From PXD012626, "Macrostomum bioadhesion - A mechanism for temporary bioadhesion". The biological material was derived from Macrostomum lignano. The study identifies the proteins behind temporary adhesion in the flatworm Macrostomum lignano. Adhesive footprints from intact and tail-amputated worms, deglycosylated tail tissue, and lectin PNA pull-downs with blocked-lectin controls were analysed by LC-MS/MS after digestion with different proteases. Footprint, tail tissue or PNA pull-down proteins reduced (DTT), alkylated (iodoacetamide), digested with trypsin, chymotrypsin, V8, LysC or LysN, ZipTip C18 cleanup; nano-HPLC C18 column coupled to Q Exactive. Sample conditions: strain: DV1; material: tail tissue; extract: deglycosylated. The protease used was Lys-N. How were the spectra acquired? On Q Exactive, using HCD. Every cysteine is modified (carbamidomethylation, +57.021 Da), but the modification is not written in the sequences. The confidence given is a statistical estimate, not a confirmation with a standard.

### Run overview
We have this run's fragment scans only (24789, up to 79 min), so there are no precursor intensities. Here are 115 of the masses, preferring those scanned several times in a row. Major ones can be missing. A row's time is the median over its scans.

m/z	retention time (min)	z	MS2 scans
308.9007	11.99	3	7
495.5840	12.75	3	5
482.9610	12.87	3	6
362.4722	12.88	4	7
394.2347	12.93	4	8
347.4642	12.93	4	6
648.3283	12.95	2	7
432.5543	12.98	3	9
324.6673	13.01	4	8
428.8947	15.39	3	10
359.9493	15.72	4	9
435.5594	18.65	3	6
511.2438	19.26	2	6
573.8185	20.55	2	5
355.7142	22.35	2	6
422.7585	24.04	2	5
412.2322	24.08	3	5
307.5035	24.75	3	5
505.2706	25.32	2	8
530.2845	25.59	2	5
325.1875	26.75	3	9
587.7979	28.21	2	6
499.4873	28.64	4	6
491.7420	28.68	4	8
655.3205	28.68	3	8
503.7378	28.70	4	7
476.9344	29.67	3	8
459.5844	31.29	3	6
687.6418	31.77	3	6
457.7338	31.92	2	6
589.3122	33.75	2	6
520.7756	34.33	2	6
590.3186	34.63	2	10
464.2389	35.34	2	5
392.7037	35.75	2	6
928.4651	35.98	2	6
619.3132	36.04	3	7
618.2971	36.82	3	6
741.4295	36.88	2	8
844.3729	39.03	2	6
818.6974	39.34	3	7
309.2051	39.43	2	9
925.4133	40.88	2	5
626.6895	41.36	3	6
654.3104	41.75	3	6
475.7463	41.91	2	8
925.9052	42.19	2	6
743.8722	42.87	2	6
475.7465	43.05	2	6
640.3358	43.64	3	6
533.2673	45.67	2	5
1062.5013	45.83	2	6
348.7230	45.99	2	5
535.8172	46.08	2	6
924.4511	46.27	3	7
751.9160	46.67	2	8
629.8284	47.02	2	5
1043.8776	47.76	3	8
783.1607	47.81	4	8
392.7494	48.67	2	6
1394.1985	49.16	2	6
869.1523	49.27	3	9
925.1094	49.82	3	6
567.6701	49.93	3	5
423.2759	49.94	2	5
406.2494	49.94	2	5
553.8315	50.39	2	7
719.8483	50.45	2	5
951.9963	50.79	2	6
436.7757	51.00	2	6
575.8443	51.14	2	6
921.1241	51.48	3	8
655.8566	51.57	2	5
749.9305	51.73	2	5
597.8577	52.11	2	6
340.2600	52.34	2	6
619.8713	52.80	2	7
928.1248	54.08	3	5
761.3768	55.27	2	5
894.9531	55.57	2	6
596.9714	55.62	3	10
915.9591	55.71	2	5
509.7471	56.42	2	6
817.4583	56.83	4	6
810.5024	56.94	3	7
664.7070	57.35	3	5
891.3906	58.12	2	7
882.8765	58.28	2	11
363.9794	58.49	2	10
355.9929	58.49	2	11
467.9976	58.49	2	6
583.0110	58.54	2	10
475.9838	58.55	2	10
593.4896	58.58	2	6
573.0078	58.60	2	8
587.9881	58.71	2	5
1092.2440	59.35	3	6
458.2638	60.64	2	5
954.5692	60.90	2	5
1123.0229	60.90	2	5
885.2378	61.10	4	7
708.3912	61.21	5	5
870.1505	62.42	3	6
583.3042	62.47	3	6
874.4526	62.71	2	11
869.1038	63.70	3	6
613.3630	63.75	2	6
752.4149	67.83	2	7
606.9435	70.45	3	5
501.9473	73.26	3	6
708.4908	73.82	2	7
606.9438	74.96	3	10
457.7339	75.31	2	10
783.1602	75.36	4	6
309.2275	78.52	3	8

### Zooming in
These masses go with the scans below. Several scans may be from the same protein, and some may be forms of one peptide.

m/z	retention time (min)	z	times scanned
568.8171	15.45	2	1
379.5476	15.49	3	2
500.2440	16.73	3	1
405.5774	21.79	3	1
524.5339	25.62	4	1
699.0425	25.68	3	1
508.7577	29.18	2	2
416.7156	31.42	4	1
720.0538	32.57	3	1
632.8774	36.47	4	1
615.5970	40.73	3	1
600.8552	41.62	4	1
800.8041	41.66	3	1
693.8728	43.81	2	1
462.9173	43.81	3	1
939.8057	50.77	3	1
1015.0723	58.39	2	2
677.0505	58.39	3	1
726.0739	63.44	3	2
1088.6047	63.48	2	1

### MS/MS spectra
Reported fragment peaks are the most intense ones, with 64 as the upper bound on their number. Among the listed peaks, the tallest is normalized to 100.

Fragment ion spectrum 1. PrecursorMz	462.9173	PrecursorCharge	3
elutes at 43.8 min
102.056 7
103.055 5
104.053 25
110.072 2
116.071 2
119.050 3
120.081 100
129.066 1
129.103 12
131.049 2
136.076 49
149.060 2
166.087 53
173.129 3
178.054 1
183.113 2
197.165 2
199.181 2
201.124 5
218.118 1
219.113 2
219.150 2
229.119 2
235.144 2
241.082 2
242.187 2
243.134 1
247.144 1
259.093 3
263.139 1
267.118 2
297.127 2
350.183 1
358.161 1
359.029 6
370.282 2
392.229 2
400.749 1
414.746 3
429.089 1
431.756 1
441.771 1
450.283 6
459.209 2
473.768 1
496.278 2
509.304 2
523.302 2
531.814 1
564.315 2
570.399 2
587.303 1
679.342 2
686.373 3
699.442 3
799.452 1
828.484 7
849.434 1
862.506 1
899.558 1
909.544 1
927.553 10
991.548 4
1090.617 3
ID: KIKSLEEVYMF, probability 0.99
From: Small ribosomal subunit protein uS5 (A0A1I8HXS2)
What each peak is:
- 166.087: y1
- 297.127: y2
- 242.187: b2
- 370.282: b3
- 570.399: b5
- 699.442: b6
- 828.484: b7
- 414.746: b7++
- 927.553: b8
- 1090.617: b9
- 909.544: b8-H2O
- 899.558: a8
- 173.129: int. SL-CO
- 183.113: int. SL-H2O
- 201.124: int. SL
- 229.119: int. EV
- 235.144: int. VY-CO
- 241.082: int. EE-H2O
- 243.134: int. LE
- 259.093: int. EE
- 263.139: int. VY
- 358.161: int. EEV
- 459.209: int. SLEE
- 102.056: imm E
- 104.053: imm M
- 120.081: imm F
- 136.076: imm Y

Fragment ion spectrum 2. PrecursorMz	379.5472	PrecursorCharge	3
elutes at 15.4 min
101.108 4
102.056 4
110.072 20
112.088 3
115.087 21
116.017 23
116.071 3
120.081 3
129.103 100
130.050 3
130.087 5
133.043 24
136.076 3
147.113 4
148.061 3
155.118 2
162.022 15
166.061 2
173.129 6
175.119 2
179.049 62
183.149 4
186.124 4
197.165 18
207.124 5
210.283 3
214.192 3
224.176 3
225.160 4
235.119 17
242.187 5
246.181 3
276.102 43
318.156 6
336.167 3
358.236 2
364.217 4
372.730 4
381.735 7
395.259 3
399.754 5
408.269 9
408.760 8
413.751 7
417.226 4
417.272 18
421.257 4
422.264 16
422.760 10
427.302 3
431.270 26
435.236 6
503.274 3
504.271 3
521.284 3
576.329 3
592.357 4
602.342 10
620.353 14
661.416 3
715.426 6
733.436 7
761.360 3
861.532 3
ID: KIGKPHTVPC, probability 0.99
From: Small ribosomal subunit protein uS5 (A0A1I8HXS2)
What each peak is:
- 179.049: y1
- 276.102: y2
- 242.187: b2
- 427.302: b4
- 661.416: b6
- 381.735: b7++
- 861.532: b8
- 431.270: b8++
- 224.176: b2-H2O
- 225.160: b2-NH3
- 372.730: b7-H2O++
- 422.264: b8-H2O++
- 422.760: b8-NH3++
- 101.108: a1
- 214.192: a2
- 318.156: int. PHT-H2O
- 336.167: int. PHT
- 435.236: int. PHTV
- 110.072: imm H
- 133.043: imm C(cam)

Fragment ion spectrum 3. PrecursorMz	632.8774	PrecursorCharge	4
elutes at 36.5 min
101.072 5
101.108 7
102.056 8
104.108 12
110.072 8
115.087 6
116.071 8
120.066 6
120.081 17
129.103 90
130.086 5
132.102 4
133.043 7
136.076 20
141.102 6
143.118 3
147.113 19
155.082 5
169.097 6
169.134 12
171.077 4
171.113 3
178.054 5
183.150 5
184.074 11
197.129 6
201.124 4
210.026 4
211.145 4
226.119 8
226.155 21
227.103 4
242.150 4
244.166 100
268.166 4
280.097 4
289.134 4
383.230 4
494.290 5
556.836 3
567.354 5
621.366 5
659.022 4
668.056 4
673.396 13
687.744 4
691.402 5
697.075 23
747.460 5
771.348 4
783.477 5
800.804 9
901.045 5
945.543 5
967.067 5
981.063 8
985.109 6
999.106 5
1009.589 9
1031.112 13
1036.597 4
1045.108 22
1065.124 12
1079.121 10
ID: KCGSVVVRLIPAPRGTGIVGAPVPK, probability 0.90
From: Small ribosomal subunit protein uS5 (A0A1I8HXS2)
What each peak is:
- 147.113: y1
- 244.166: y2
- 747.460: y23+++
- 800.804: y24+++
- 289.134: b2
- 556.836: b10++
- 621.366: b18+++
- 1009.589: b20++
- 673.396: b20+++
- 1045.108: b21++
- 697.075: b21+++
- 129.103: y1-H2O
- 130.086: y1-NH3
- 226.155: y2-H2O
- 1036.597: b21-NH3++
- 101.108: a1
- 226.119: int. GAP
- 268.166: int. APV
- 133.043: imm C(cam)

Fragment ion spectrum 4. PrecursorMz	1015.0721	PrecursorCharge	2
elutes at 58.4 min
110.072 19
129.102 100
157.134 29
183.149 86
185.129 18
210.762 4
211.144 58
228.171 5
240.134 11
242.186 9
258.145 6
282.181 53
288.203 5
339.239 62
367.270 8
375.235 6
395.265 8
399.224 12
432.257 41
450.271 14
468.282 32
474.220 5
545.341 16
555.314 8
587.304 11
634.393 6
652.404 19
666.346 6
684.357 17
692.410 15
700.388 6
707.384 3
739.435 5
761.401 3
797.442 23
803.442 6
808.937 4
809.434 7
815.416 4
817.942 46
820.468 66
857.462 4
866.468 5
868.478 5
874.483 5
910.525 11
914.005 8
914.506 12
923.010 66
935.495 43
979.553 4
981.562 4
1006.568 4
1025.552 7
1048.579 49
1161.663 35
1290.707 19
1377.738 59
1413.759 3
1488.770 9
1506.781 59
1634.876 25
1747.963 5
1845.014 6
ID: ALPIKESEIIDQFLGSRL, probability 0.99
From: Small ribosomal subunit protein uS5 (A0A1I8HXS2)
What each peak is:
- 288.203: y2
- 375.235: y3
- 432.257: y4
- 545.341: y5
- 692.410: y6
- 820.468: y7
- 935.495: y8
- 1048.579: y9
- 1161.663: y10
- 1290.707: y11
- 1377.738: y12
- 1506.781: y13
- 1634.876: y14
- 817.942: y14++
- 1747.963: y15
- 874.483: y15++
- 1845.014: y16
- 923.010: y16++
- 979.553: y17++
- 185.129: b2
- 282.181: b3
- 395.265: b4
- 652.404: b6
- 739.435: b7
- 868.478: b8
- 981.562: b9
- 803.442: y7-NH3
- 1488.770: y13-H2O
- 808.937: y14-H2O++
- 809.434: y14-NH3++
- 914.005: y16-H2O++
- 634.393: b6-H2O
- 157.134: a2
- 367.270: a4
- 183.149: int. LP-CO
- 211.144: int. LP
- 240.134: int. KE-H2O
- 242.186: int. IK
- 258.145: int. KE
- 339.239: int. PIK
- 468.282: int. PIKE
- 474.220: int. KESE
- 555.314: int. PIKES
- 684.357: int. PIKESE
- 914.506: y16-H2O++ iso1

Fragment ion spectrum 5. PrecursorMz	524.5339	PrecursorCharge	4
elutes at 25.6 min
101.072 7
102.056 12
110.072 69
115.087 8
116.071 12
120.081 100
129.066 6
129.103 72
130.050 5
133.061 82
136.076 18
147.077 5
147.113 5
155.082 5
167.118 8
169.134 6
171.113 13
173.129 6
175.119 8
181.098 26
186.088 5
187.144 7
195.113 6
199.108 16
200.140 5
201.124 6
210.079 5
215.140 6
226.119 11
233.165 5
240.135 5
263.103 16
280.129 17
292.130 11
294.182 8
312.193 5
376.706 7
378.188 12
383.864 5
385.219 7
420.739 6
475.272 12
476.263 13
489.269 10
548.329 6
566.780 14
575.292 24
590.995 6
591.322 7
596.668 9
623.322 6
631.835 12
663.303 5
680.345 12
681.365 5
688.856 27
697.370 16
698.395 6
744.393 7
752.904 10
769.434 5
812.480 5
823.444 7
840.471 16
ID: KARAAAEAAHGDLNKPTIFN, probability 0.99
From: HIT domain-containing protein (BOX15_Mlig010140g2, A0A267GDI6)
What each peak is:
- 133.061: y1
- 280.129: y2
- 200.140: b2
- 698.395: b7
- 769.434: b8
- 385.219: b8++
- 840.471: b9
- 420.739: b9++
- 489.269: b10++
- 575.292: b12++
- 383.864: b12+++
- 631.835: b13++
- 688.856: b14++
- 752.904: b15++
- 263.103: y2-NH3
- 681.365: b7-NH3
- 376.706: b8-NH3++
- 823.444: b9-NH3
- 566.780: b12-NH3++
- 623.322: b13-NH3++
- 680.345: b14-NH3++
- 744.393: b15-NH3++
- 812.480: a9
- 171.113: int. PT-CO
- 181.098: int. PT-H2O
- 187.144: int. TI-CO
- 199.108: int. PT
- 215.140: int. TI
- 294.182: int. PTI-H2O
- 312.193: int. PTI
- 102.056: imm E
- 110.072: imm H
- 120.081: imm F

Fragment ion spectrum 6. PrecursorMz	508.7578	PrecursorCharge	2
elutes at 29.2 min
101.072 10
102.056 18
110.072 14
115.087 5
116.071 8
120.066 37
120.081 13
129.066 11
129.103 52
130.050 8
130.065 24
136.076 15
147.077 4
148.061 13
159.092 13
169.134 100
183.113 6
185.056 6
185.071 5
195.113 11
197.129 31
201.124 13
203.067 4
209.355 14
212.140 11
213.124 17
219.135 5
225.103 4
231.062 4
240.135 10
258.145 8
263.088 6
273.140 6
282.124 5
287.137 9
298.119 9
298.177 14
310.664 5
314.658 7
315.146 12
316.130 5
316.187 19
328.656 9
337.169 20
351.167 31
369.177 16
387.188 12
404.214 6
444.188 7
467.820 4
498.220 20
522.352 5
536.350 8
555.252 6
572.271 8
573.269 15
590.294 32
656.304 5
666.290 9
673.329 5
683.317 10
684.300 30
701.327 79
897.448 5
ID: KEEWQPVT, probability 0.99
From: Small ribosomal subunit protein uS5 (A0A1I8HXS2)
What each peak is:
- 120.066: y1
- 219.135: y2
- 316.187: y3
- 258.145: b2
- 387.188: b3
- 573.269: b4
- 287.137: b4++
- 701.327: b5
- 351.167: b5++
- 897.448: b7
- 102.056: y1-H2O
- 201.124: y2-H2O
- 298.177: y3-H2O
- 240.135: b2-H2O
- 369.177: b3-H2O
- 555.252: b4-H2O
- 683.317: b5-H2O
- 684.300: b5-NH3
- 673.329: a5
- 444.188: int. EWQ
- 101.072: imm Q
- 159.092: imm W

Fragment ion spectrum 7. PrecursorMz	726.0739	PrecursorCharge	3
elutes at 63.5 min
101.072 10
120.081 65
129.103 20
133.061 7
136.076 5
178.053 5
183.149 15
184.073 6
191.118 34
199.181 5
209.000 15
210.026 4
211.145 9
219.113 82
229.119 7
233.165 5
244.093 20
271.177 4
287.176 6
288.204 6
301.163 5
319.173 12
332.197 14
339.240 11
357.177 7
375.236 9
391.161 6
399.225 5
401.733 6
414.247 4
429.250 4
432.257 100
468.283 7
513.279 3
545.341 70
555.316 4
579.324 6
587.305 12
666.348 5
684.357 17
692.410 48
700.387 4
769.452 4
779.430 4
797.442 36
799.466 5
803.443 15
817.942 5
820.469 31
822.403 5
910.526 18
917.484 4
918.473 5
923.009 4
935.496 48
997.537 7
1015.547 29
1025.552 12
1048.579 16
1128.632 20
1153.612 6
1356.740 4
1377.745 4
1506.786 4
Relative to scan 4, the neutral mass is about 147.07 Da heavier. Shared peaks include that scan's y6, y7, y8, y9, y12, y13, y14++ and y16++. Shifted by that mass: scan 4's b2 to 332.197 (b3 here), b3 to 429.250 (b4 here), b6 to 799.466 (b7 here), b8 to 1015.547 (b9 here), b9 to 1128.632 (b10 here).
ID: FALPIKESEIIDQFLGSRL, probability 0.99
From: Small ribosomal subunit protein uS5 (A0A1I8HXS2)
What each peak is:
- 288.204: y2
- 375.236: y3
- 432.257: y4
- 545.341: y5
- 692.410: y6
- 820.469: y7
- 935.496: y8
- 1048.579: y9
- 1377.745: y12
- 1506.786: y13
- 817.942: y14++
- 923.009: y16++
- 219.113: b2
- 332.197: b3
- 429.250: b4
- 799.466: b7
- 1015.547: b9
- 1128.632: b10
- 1356.740: b12
- 271.177: y2-NH3
- 414.247: y4-H2O
- 803.443: y7-NH3
- 401.733: y7-H2O++
- 917.484: y8-H2O
- 918.473: y8-NH3
- 997.537: b9-H2O
- 191.118: a2
- 183.149: int. LP-CO
- 211.145: int. LP
- 229.119: int. ID
- 244.093: int. DQ
- 301.163: int. GSR
- 339.240: int. PIK
- 357.177: int. IDQ
- 391.161: int. DQF
- 468.283: int. PIKE
- 555.316: int. PIKES
- 684.357: int. PIKESE
- 101.072: imm Q
- 120.081: imm F

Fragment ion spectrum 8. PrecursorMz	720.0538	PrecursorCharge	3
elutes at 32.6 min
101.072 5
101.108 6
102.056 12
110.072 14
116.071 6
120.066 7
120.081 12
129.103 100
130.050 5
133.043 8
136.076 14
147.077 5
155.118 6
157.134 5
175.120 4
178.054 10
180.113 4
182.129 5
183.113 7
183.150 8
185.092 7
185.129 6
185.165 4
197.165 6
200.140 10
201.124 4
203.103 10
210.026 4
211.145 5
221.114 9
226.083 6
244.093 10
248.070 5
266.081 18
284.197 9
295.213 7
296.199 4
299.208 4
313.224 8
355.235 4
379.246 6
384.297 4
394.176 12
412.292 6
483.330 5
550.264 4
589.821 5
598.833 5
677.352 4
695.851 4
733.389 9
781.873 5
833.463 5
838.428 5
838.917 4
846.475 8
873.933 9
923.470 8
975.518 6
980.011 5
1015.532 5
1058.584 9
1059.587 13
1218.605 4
ID: KAIVAIGDYDRHVGLGVKCS, probability 0.99
From: Small ribosomal subunit protein uS5 (A0A1I8HXS2)
What each peak is:
- 266.081: y2
- 394.176: y3
- 550.264: y5
- 695.851: y12++
- 781.873: y14++
- 873.933: y16++
- 923.470: y17++
- 980.011: y18++
- 1015.532: y19++
- 677.352: y19+++
- 200.140: b2
- 313.224: b3
- 412.292: b4
- 483.330: b5
- 833.463: b16++
- 248.070: y2-H2O
- 182.129: b2-H2O
- 183.113: b2-NH3
- 295.213: b3-H2O
- 296.199: b3-NH3
- 101.108: a1
- 384.297: a4
- 284.197: int. AIV
- 355.235: int. AIVA
- 110.072: imm H
- 133.043: imm C(cam)
- 136.076: imm Y

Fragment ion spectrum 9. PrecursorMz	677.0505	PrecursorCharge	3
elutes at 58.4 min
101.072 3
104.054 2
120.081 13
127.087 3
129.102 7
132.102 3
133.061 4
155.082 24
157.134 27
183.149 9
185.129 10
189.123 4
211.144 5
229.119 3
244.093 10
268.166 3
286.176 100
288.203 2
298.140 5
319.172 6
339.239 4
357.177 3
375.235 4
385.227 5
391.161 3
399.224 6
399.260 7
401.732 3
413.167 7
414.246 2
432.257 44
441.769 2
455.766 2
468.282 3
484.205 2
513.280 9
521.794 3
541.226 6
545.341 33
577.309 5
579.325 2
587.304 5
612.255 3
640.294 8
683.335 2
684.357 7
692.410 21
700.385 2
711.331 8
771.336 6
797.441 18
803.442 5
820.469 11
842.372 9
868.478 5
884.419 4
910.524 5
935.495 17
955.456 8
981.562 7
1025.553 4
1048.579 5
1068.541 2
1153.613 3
The same neutral mass as scan 4, at another charge and at about the same time. The peaks in common include that scan's y2, y3, y4, y5, y6, y7, y8 and y9.
ID: ALPIKESEIIDQFLGSRL, probability 0.99
From: Small ribosomal subunit protein uS5 (A0A1I8HXS2)
What each peak is:
- 132.102: y1
- 288.203: y2
- 375.235: y3
- 432.257: y4
- 545.341: y5
- 692.410: y6
- 820.469: y7
- 935.495: y8
- 1048.579: y9
- 185.129: b2
- 868.478: b8
- 981.562: b9
- 414.246: y4-H2O
- 803.442: y7-NH3
- 401.732: y7-H2O++
- 157.134: a2
- 339.239: int. PIK
- 357.177: int. IDQ
- 391.161: int. DQF
- 468.282: int. PIKE
- 684.357: int. PIKESE
- 101.072: imm Q
- 120.081: imm F

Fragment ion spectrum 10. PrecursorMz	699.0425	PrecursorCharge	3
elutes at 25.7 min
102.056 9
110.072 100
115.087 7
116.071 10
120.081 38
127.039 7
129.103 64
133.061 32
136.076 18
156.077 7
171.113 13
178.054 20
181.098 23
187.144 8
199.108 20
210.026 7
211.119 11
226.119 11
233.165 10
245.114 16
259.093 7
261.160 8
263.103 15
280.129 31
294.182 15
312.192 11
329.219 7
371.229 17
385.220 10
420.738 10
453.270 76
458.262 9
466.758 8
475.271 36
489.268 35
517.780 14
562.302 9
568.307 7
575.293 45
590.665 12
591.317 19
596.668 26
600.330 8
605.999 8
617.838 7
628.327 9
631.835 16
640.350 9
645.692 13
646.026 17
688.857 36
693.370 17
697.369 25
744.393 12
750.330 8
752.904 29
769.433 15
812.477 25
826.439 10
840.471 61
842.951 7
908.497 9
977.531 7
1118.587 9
Same neutral mass as scan 5, at another charge and at about the same time. The peaks in common include that scan's b9++, b10++, b12++, b13++, b14++, b15++, y1 and y2.
ID: KARAAAEAAHGDLNKPTIFN, probability 0.99
From: HIT domain-containing protein (BOX15_Mlig010140g2, A0A267GDI6)
What each peak is:
- 133.061: y1
- 280.129: y2
- 591.317: y5
- 1118.587: y10
- 628.327: y11++
- 769.433: b8
- 385.220: b8++
- 840.471: b9
- 420.738: b9++
- 977.531: b10
- 489.268: b10++
- 517.780: b11++
- 575.293: b12++
- 631.835: b13++
- 688.857: b14++
- 752.904: b15++
- 908.497: b18++
- 263.103: y2-NH3
- 744.393: b15-NH3++
- 842.951: b17-H2O++
- 812.477: a9
- 693.370: prec-NH3+++
- 171.113: int. PT-CO
- 181.098: int. PT-H2O
- 199.108: int. PT
- 233.165: int. IF-CO
- 261.160: int. IF
- 294.182: int. PTI-H2O
- 312.192: int. PTI
- 102.056: imm E
- 110.072: imm H
- 120.081: imm F

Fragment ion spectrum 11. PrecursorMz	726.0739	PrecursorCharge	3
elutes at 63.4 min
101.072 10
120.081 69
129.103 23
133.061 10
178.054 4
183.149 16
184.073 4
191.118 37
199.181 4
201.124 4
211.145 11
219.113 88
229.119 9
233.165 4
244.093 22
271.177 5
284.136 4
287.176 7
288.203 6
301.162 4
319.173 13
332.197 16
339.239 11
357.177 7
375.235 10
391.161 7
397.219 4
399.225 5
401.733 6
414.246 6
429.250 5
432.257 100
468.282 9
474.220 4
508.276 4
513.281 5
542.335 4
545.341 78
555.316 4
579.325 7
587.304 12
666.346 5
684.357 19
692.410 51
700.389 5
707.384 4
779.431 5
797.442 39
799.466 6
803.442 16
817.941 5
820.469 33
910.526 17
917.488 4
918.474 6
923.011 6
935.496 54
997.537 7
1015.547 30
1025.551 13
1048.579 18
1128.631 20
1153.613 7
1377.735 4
Same precursor as scan 7 and at about the same time. Recurring here: scan 7's y5, y6, y7, y8, y9, y12, y14++ and y16++.
ID: FALPIKESEIIDQFLGSRL, probability 0.99
From: Small ribosomal subunit protein uS5 (A0A1I8HXS2)
What each peak is:
- 288.203: y2
- 375.235: y3
- 432.257: y4
- 545.341: y5
- 692.410: y6
- 820.469: y7
- 935.496: y8
- 1048.579: y9
- 1377.735: y12
- 817.941: y14++
- 923.011: y16++
- 219.113: b2
- 332.197: b3
- 429.250: b4
- 542.335: b5
- 799.466: b7
- 1015.547: b9
- 508.276: b9++
- 1128.631: b10
- 271.177: y2-NH3
- 414.246: y4-H2O
- 803.442: y7-NH3
- 401.733: y7-H2O++
- 917.488: y8-H2O
- 918.474: y8-NH3
- 997.537: b9-H2O
- 191.118: a2
- 183.149: int. LP-CO
- 201.124: int. ID-CO
- 211.145: int. LP
- 229.119: int. ID
- 244.093: int. DQ
- 301.162: int. GSR
- 339.239: int. PIK
- 357.177: int. IDQ
- 391.161: int. DQF
- 468.282: int. PIKE
- 474.220: int. KESE
- 555.316: int. PIKES
- 684.357: int. PIKESE
- 101.072: imm Q
- 120.081: imm F

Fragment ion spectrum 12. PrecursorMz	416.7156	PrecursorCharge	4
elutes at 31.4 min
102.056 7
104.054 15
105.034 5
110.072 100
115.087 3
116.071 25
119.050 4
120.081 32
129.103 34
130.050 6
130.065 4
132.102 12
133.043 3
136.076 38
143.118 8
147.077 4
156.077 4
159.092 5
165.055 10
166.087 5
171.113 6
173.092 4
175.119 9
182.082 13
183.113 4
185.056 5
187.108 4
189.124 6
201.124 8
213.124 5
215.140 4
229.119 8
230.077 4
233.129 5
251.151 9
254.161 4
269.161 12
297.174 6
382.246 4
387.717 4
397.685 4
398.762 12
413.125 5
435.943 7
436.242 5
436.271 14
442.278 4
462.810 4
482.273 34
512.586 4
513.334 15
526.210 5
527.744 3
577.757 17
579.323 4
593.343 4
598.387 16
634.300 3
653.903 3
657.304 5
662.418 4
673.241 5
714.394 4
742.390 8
ID: no peptide assigned

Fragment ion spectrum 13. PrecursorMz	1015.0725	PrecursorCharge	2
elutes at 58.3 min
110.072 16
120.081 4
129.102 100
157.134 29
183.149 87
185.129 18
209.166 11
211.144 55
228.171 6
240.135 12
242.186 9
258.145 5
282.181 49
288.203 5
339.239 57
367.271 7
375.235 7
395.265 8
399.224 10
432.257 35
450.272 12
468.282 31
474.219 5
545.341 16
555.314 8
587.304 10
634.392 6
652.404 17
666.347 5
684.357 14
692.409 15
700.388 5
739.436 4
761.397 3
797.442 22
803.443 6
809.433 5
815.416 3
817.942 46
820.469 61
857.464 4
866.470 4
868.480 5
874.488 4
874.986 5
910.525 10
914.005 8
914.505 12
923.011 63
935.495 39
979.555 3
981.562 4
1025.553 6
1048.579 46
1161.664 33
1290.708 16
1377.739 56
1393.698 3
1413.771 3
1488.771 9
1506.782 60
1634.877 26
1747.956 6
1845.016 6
The same neutral mass as scan 9, at another charge and at about the same time. Shared peaks include scan 9's y2, y3, y4, y5, y6, y7, y8 and y9.
ID: ALPIKESEIIDQFLGSRL, probability 0.99
From: Small ribosomal subunit protein uS5 (A0A1I8HXS2)
What each peak is:
- 288.203: y2
- 375.235: y3
- 432.257: y4
- 545.341: y5
- 692.409: y6
- 820.469: y7
- 935.495: y8
- 1048.579: y9
- 1161.664: y10
- 1290.708: y11
- 1377.739: y12
- 1506.782: y13
- 1634.877: y14
- 817.942: y14++
- 1747.956: y15
- 874.488: y15++
- 1845.016: y16
- 923.011: y16++
- 979.555: y17++
- 185.129: b2
- 282.181: b3
- 395.265: b4
- 652.404: b6
- 739.436: b7
- 868.480: b8
- 981.562: b9
- 803.443: y7-NH3
- 1488.771: y13-H2O
- 809.433: y14-NH3++
- 914.005: y16-H2O++
- 914.505: y16-NH3++
- 634.392: b6-H2O
- 157.134: a2
- 367.271: a4
- 183.149: int. LP-CO
- 211.144: int. LP
- 240.135: int. KE-H2O
- 242.186: int. IK
- 258.145: int. KE
- 339.239: int. PIK
- 468.282: int. PIKE
- 474.219: int. KESE
- 555.314: int. PIKES
- 684.357: int. PIKESE
- 120.081: imm F
- 874.986: y15++ iso1

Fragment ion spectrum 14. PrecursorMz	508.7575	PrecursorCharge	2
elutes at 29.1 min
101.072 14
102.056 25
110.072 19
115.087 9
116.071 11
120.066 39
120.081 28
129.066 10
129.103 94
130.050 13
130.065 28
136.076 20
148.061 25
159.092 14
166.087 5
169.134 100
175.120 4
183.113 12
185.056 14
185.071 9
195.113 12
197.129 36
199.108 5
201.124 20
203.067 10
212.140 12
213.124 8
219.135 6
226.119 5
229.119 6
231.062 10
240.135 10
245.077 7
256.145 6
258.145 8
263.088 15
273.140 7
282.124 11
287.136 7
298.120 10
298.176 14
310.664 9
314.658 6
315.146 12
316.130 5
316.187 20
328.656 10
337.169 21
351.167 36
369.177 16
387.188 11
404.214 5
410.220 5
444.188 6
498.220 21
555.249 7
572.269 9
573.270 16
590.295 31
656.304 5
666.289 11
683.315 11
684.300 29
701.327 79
The same precursor as scan 6 and at about the same time. Shared peaks include that scan's b3, b4, b4++, b5, b5++, y1, y2 and y3.
ID: KEEWQPVT, probability 0.99
From: Small ribosomal subunit protein uS5 (A0A1I8HXS2)
What each peak is:
- 120.066: y1
- 219.135: y2
- 316.187: y3
- 258.145: b2
- 387.188: b3
- 573.270: b4
- 287.136: b4++
- 701.327: b5
- 351.167: b5++
- 102.056: y1-H2O
- 201.124: y2-H2O
- 298.176: y3-H2O
- 240.135: b2-H2O
- 369.177: b3-H2O
- 683.315: b5-H2O
- 684.300: b5-NH3
- 444.188: int. EWQ
- 101.072: imm Q
- 159.092: imm W

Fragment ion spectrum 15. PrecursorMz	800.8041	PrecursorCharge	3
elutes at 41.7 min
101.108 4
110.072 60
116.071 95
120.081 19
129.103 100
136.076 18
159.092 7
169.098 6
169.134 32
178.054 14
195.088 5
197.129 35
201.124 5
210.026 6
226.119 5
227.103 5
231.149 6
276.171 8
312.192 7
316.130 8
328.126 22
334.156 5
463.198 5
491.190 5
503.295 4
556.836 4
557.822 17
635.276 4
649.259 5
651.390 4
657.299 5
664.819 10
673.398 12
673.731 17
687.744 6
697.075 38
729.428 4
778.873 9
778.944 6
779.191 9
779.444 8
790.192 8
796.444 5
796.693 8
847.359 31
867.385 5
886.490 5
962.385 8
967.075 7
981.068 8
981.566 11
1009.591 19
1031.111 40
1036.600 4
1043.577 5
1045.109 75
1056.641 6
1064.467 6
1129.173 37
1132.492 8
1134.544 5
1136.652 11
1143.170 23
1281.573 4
Against scan 3, this peptide measures about 128.09 Da lighter. Shared peaks include scan 3's b10++, b20++ and b21++. Shifted by that mass: that scan's y2 to 116.071 (y1 here).
ID: KCGSVVVRLIPAPRGTGIVGAPVP, probability 0.90
From: Small ribosomal subunit protein uS5 (A0A1I8HXS2)
What each peak is:
- 116.071: y1
- 312.192: y3
- 1056.641: y22++
- 1136.652: y23++
- 886.490: b8
- 556.836: b10++
- 1009.591: b20++
- 1045.109: b21++
- 1143.170: b23++
- 197.129: y2-H2O
- 503.295: y11-H2O++
- 981.566: b9-H2O
- 1036.600: b21-NH3++
- 101.108: a1
- 226.119: int. GAP

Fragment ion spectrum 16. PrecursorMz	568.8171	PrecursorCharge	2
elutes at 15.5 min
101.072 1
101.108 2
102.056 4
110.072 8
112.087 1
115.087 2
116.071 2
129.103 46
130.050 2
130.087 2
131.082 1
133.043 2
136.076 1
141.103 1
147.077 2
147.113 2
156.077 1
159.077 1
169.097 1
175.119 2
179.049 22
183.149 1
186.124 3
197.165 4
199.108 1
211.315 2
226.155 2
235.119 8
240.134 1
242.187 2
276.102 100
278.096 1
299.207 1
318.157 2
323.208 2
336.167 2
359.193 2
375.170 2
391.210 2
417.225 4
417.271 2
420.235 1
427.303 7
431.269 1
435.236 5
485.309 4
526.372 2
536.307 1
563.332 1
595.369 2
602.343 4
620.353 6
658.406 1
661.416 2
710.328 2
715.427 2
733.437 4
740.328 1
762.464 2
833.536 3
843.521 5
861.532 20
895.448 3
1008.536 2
The same neutral mass as scan 2, in a different charge state and at about the same time. The peaks in common include that scan's b2, b4, b6, b8, b8++, y1 and y2.
ID: KIGKPHTVPC, probability 0.99
From: Small ribosomal subunit protein uS5 (A0A1I8HXS2)
What each peak is:
- 179.049: y1
- 276.102: y2
- 375.170: y3
- 710.328: y6
- 895.448: y8
- 1008.536: y9
- 242.187: b2
- 299.207: b3
- 427.303: b4
- 661.416: b6
- 762.464: b7
- 861.532: b8
- 431.269: b8++
- 843.521: b8-H2O
- 101.108: a1
- 833.536: a8
- 186.124: int. GK
- 226.155: int. KP
- 235.119: int. PH
- 318.157: int. PHT-H2O
- 336.167: int. PHT
- 420.235: int. GKPH
- 435.236: int. PHTV
- 110.072: imm H
- 133.043: imm C(cam)

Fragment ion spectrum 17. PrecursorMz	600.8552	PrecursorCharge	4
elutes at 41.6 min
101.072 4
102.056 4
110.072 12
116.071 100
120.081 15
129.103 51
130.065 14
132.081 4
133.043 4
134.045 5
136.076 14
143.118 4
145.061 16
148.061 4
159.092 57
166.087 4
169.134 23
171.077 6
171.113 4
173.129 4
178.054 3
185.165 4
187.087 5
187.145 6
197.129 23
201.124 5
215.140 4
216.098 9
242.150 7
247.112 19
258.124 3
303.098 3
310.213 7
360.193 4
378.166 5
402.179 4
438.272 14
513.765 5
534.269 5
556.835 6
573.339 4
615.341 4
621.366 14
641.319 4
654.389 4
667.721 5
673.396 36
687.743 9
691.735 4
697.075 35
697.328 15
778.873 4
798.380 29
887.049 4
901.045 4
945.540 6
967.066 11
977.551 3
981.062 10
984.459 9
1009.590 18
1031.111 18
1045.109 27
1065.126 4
Same neutral mass as scan 15, at another charge and at about the same time. Recurring here: scan 15's b10++, b20++, b21++ and y1.
ID: KCGSVVVRLIPAPRGTGIVGAPVP, probability 0.90
From: Small ribosomal subunit protein uS5 (A0A1I8HXS2)
What each peak is:
- 116.071: y1
- 215.140: y2
- 556.835: b10++
- 621.366: b18+++
- 654.389: b19+++
- 1009.590: b20++
- 673.396: b20+++
- 1045.109: b21++
- 697.075: b21+++
- 197.129: y2-H2O
- 216.098: int. GTG
- 133.043: imm C(cam)

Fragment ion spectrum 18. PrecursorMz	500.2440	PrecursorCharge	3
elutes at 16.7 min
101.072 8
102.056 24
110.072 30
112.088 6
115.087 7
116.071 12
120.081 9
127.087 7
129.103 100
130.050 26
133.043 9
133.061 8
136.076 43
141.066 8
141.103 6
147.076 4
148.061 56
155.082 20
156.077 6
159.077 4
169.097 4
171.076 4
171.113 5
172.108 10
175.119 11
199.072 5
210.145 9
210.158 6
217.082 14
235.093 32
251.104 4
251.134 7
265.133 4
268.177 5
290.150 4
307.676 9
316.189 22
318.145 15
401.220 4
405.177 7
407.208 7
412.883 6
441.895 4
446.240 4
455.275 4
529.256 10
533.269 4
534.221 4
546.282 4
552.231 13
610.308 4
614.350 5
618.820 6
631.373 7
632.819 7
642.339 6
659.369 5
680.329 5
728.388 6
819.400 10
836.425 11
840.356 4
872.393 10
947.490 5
ID: KRTCICKPGYSE, probability 0.99
From: Integrin beta (BOX15_Mlig031584g1, A0A267DDL4)
What each peak is:
- 148.061: y1
- 235.093: y2
- 552.231: y5
- 680.329: y6
- 840.356: y7
- 546.282: b4
- 659.369: b5
- 819.400: b6
- 947.490: b7
- 632.819: b10++
- 130.050: y1-H2O
- 217.082: y2-H2O
- 534.221: y5-H2O
- 268.177: b2-NH3
- 529.256: b4-NH3
- 265.133: b4-NH3++
- 642.339: b5-NH3
- 631.373: a5
- 318.145: int. PGY
- 405.177: int. PGYS
- 446.240: int. KPGY
- 102.056: imm E
- 112.088: imm R-NH3
- 133.043: imm C(cam)
- 136.076: imm Y

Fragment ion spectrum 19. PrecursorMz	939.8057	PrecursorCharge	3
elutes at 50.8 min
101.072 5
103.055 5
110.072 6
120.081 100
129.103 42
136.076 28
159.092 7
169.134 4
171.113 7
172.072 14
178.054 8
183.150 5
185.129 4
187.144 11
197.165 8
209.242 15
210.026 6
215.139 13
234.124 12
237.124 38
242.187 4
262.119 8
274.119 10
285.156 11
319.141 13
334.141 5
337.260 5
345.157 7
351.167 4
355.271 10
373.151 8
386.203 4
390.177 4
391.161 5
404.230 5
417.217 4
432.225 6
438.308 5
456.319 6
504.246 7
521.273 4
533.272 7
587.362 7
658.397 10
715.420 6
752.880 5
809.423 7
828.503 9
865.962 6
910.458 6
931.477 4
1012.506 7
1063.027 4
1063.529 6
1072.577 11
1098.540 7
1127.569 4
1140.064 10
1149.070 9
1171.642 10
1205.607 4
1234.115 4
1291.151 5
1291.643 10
ID: KLLTMAGIEDVYTCSRGQTATLGNFA, probability 0.99
From: Small ribosomal subunit protein uS5 (A0A1I8HXS2)
What each peak is:
- 237.124: y2
- 351.167: y3
- 521.273: y5
- 242.187: b2
- 355.271: b3
- 456.319: b4
- 587.362: b5
- 658.397: b6
- 715.420: b7
- 828.503: b8
- 1072.577: b10
- 1171.642: b11
- 1012.506: b18++
- 1063.027: b19++
- 1098.540: b20++
- 1149.070: b21++
- 1205.607: b22++
- 1234.115: b23++
- 1291.151: b24++
- 334.141: y3-NH3
- 390.177: y4-H2O
- 391.161: y4-NH3
- 504.246: y5-NH3
- 337.260: b3-H2O
- 169.134: b3-H2O++
- 438.308: b4-H2O
- 1140.064: b21-H2O++
- 171.113: int. GI
- 172.072: int. GN
- 187.144: int. LT-CO
- 215.139: int. LT
- 234.124: int. NF-CO
- 262.119: int. NF
- 285.156: int. LGN
- 319.141: int. GNF
- 386.203: int. TLGN
- 417.217: int. LTMA
- 432.225: int. LGNF
- 101.072: imm Q
- 120.081: imm F
- 136.076: imm Y
- 1063.529: b19++ iso1
- 1291.643: b24++ iso1

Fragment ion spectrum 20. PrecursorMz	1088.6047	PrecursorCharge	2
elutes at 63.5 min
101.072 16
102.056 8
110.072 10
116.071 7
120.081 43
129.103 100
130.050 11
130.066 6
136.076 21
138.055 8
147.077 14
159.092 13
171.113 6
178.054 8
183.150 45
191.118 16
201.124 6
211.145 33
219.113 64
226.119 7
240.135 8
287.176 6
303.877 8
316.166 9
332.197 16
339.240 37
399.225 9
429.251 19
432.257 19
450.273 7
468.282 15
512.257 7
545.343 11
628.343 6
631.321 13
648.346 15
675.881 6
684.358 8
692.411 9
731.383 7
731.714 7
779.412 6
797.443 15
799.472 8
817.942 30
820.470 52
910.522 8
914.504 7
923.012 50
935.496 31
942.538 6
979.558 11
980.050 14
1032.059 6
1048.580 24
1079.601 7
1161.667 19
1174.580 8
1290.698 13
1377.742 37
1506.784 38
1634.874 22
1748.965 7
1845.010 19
The same neutral mass as scan 7, in a different charge state and at about the same time. The peaks in common include that scan's y6, y7, y8, y9, y12, y13, y14++ and y16++.
ID: FALPIKESEIIDQFLGSRL, probability 0.99
From: Small ribosomal subunit protein uS5 (A0A1I8HXS2)
What each peak is:
- 432.257: y4
- 545.343: y5
- 692.411: y6
- 820.470: y7
- 935.496: y8
- 1048.580: y9
- 1161.667: y10
- 1290.698: y11
- 1377.742: y12
- 1506.784: y13
- 1634.874: y14
- 817.942: y14++
- 1845.010: y16
- 923.012: y16++
- 979.558: y17++
- 219.113: b2
- 332.197: b3
- 429.251: b4
- 799.472: b7
- 914.504: y16-NH3++
- 191.118: a2
- 1079.601: prec-H2O++
- 171.113: int. LG
- 183.150: int. LP-CO
- 211.145: int. LP
- 339.240: int. PIK
- 468.282: int. PIKE
- 684.358: int. PIKESE
- 101.072: imm Q
- 102.056: imm E
- 120.081: imm F

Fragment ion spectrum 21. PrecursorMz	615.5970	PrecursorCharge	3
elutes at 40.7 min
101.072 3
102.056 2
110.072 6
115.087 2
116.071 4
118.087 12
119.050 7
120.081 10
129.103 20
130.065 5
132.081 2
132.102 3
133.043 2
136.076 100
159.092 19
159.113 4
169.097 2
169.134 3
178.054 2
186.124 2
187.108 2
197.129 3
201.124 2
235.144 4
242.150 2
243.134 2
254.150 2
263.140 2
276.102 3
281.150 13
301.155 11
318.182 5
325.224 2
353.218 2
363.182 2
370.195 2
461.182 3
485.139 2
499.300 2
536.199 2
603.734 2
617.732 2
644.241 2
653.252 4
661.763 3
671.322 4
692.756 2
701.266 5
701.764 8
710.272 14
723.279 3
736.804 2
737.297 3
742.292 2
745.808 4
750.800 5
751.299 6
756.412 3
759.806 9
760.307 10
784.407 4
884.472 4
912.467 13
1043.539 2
ID: not identified

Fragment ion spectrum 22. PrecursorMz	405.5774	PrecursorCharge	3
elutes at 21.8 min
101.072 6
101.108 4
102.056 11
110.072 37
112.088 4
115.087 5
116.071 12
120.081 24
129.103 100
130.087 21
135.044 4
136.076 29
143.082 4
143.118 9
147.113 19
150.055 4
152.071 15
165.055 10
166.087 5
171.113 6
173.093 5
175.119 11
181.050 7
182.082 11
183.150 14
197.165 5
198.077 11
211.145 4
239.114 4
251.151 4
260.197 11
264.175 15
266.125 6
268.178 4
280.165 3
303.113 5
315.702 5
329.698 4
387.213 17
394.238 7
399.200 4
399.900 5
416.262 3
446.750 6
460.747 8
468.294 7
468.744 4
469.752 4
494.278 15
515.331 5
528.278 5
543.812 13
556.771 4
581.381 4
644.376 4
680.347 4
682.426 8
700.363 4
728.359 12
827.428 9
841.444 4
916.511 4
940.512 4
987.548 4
ID: KVAELREELK, probability 0.98
From: SAP domain-containing protein (BOX15_Mlig026507g1, A0A267GQ39)
What each peak is:
- 147.113: y1
- 260.197: y2
- 394.238: y6++
- 916.511: y7
- 987.548: y8
- 494.278: y8++
- 543.812: y9++
- 129.103: y1-H2O
- 130.087: y1-NH3
- 211.145: b2-NH3
- 469.752: b8-NH3++
- 101.108: a1
- 399.900: prec-NH3+++
- 102.056: imm E
- 112.088: imm R-NH3

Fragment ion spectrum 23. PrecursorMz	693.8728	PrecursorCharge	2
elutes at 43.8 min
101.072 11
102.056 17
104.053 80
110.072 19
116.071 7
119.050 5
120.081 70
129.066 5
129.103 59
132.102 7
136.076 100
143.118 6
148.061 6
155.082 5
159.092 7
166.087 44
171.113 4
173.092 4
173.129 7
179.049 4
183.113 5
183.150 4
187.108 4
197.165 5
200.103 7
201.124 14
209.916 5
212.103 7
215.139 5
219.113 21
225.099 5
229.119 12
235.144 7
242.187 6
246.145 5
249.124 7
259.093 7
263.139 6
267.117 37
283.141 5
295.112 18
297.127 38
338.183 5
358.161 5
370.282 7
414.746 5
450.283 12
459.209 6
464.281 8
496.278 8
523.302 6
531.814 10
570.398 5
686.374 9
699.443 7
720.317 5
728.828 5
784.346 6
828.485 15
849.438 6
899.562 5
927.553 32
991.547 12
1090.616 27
Same neutral mass as scan 1, in a different charge state and at about the same time. Shared peaks include that scan's b5, b6, b7, b7++, b8, b9, y1 and y2.
ID: KIKSLEEVYMF, probability 0.99
From: Small ribosomal subunit protein uS5 (A0A1I8HXS2)
What each peak is:
- 166.087: y1
- 297.127: y2
- 242.187: b2
- 370.282: b3
- 570.398: b5
- 699.443: b6
- 828.485: b7
- 414.746: b7++
- 927.553: b8
- 464.281: b8++
- 1090.616: b9
- 899.562: a8
- 173.129: int. SL-CO
- 183.113: int. SL-H2O
- 201.124: int. SL
- 229.119: int. EV
- 235.144: int. VY-CO
- 259.093: int. EE
- 263.139: int. VY
- 267.117: int. YM-CO
- 295.112: int. YM
- 358.161: int. EEV
- 459.209: int. SLEE
- 102.056: imm E
- 104.053: imm M
- 120.081: imm F
- 136.076: imm Y

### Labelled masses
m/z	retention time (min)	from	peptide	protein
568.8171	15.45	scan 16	KIGKPHTVPC	Small ribosomal subunit protein uS5 (A0A1I8HXS2)
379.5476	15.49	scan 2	KIGKPHTVPC	Small ribosomal subunit protein uS5 (A0A1I8HXS2)
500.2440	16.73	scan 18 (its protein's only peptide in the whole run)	KRTCICKPGYSE	Integrin beta (A0A267DDL4) (rests on one peptide)
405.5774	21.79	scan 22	KVAELREELK	SAP domain-containing protein (A0A267GQ39)
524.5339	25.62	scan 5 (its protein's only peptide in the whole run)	KARAAAEAAHGDLNKPTIFN	HIT domain-containing protein (A0A267GDI6) (rests on one peptide)
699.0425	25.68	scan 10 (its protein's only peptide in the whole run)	KARAAAEAAHGDLNKPTIFN	HIT domain-containing protein (A0A267GDI6) (rests on one peptide)
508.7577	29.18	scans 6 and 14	KEEWQPVT	Small ribosomal subunit protein uS5 (A0A1I8HXS2)
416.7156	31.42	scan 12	unknown	-
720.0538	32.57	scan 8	KAIVAIGDYDRHVGLGVKCS	Small ribosomal subunit protein uS5 (A0A1I8HXS2)
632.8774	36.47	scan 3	KCGSVVVRLIPAPRGTGIVGAPVPK	Small ribosomal subunit protein uS5 (A0A1I8HXS2)
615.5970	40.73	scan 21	unknown	-
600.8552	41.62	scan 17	KCGSVVVRLIPAPRGTGIVGAPVP	Small ribosomal subunit protein uS5 (A0A1I8HXS2)
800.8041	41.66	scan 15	KCGSVVVRLIPAPRGTGIVGAPVP	Small ribosomal subunit protein uS5 (A0A1I8HXS2)
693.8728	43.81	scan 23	KIKSLEEVYMF	Small ribosomal subunit protein uS5 (A0A1I8HXS2)
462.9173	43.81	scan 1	KIKSLEEVYMF	Small ribosomal subunit protein uS5 (A0A1I8HXS2)
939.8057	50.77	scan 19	KLLTMAGIEDVYTCSRGQTATLGNFA	Small ribosomal subunit protein uS5 (A0A1I8HXS2)
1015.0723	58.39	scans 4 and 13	ALPIKESEIIDQFLGSRL	Small ribosomal subunit protein uS5 (A0A1I8HXS2)
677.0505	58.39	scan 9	ALPIKESEIIDQFLGSRL	Small ribosomal subunit protein uS5 (A0A1I8HXS2)
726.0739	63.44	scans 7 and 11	FALPIKESEIIDQFLGSRL	Small ribosomal subunit protein uS5 (A0A1I8HXS2)
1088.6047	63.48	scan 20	FALPIKESEIIDQFLGSRL	Small ribosomal subunit protein uS5 (A0A1I8HXS2)

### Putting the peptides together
- Scans 1, 2, 3, 4, 6, 7, 8, 9, 11, 13, 14, 15, 16, 17, 19, 20 and 23: 9 peptides of Small ribosomal subunit protein uS5 (A0A1I8HXS2). These scans cover residues 53-60, 70-98, 121-140, 169-178 and 183-233 of its 810 residues.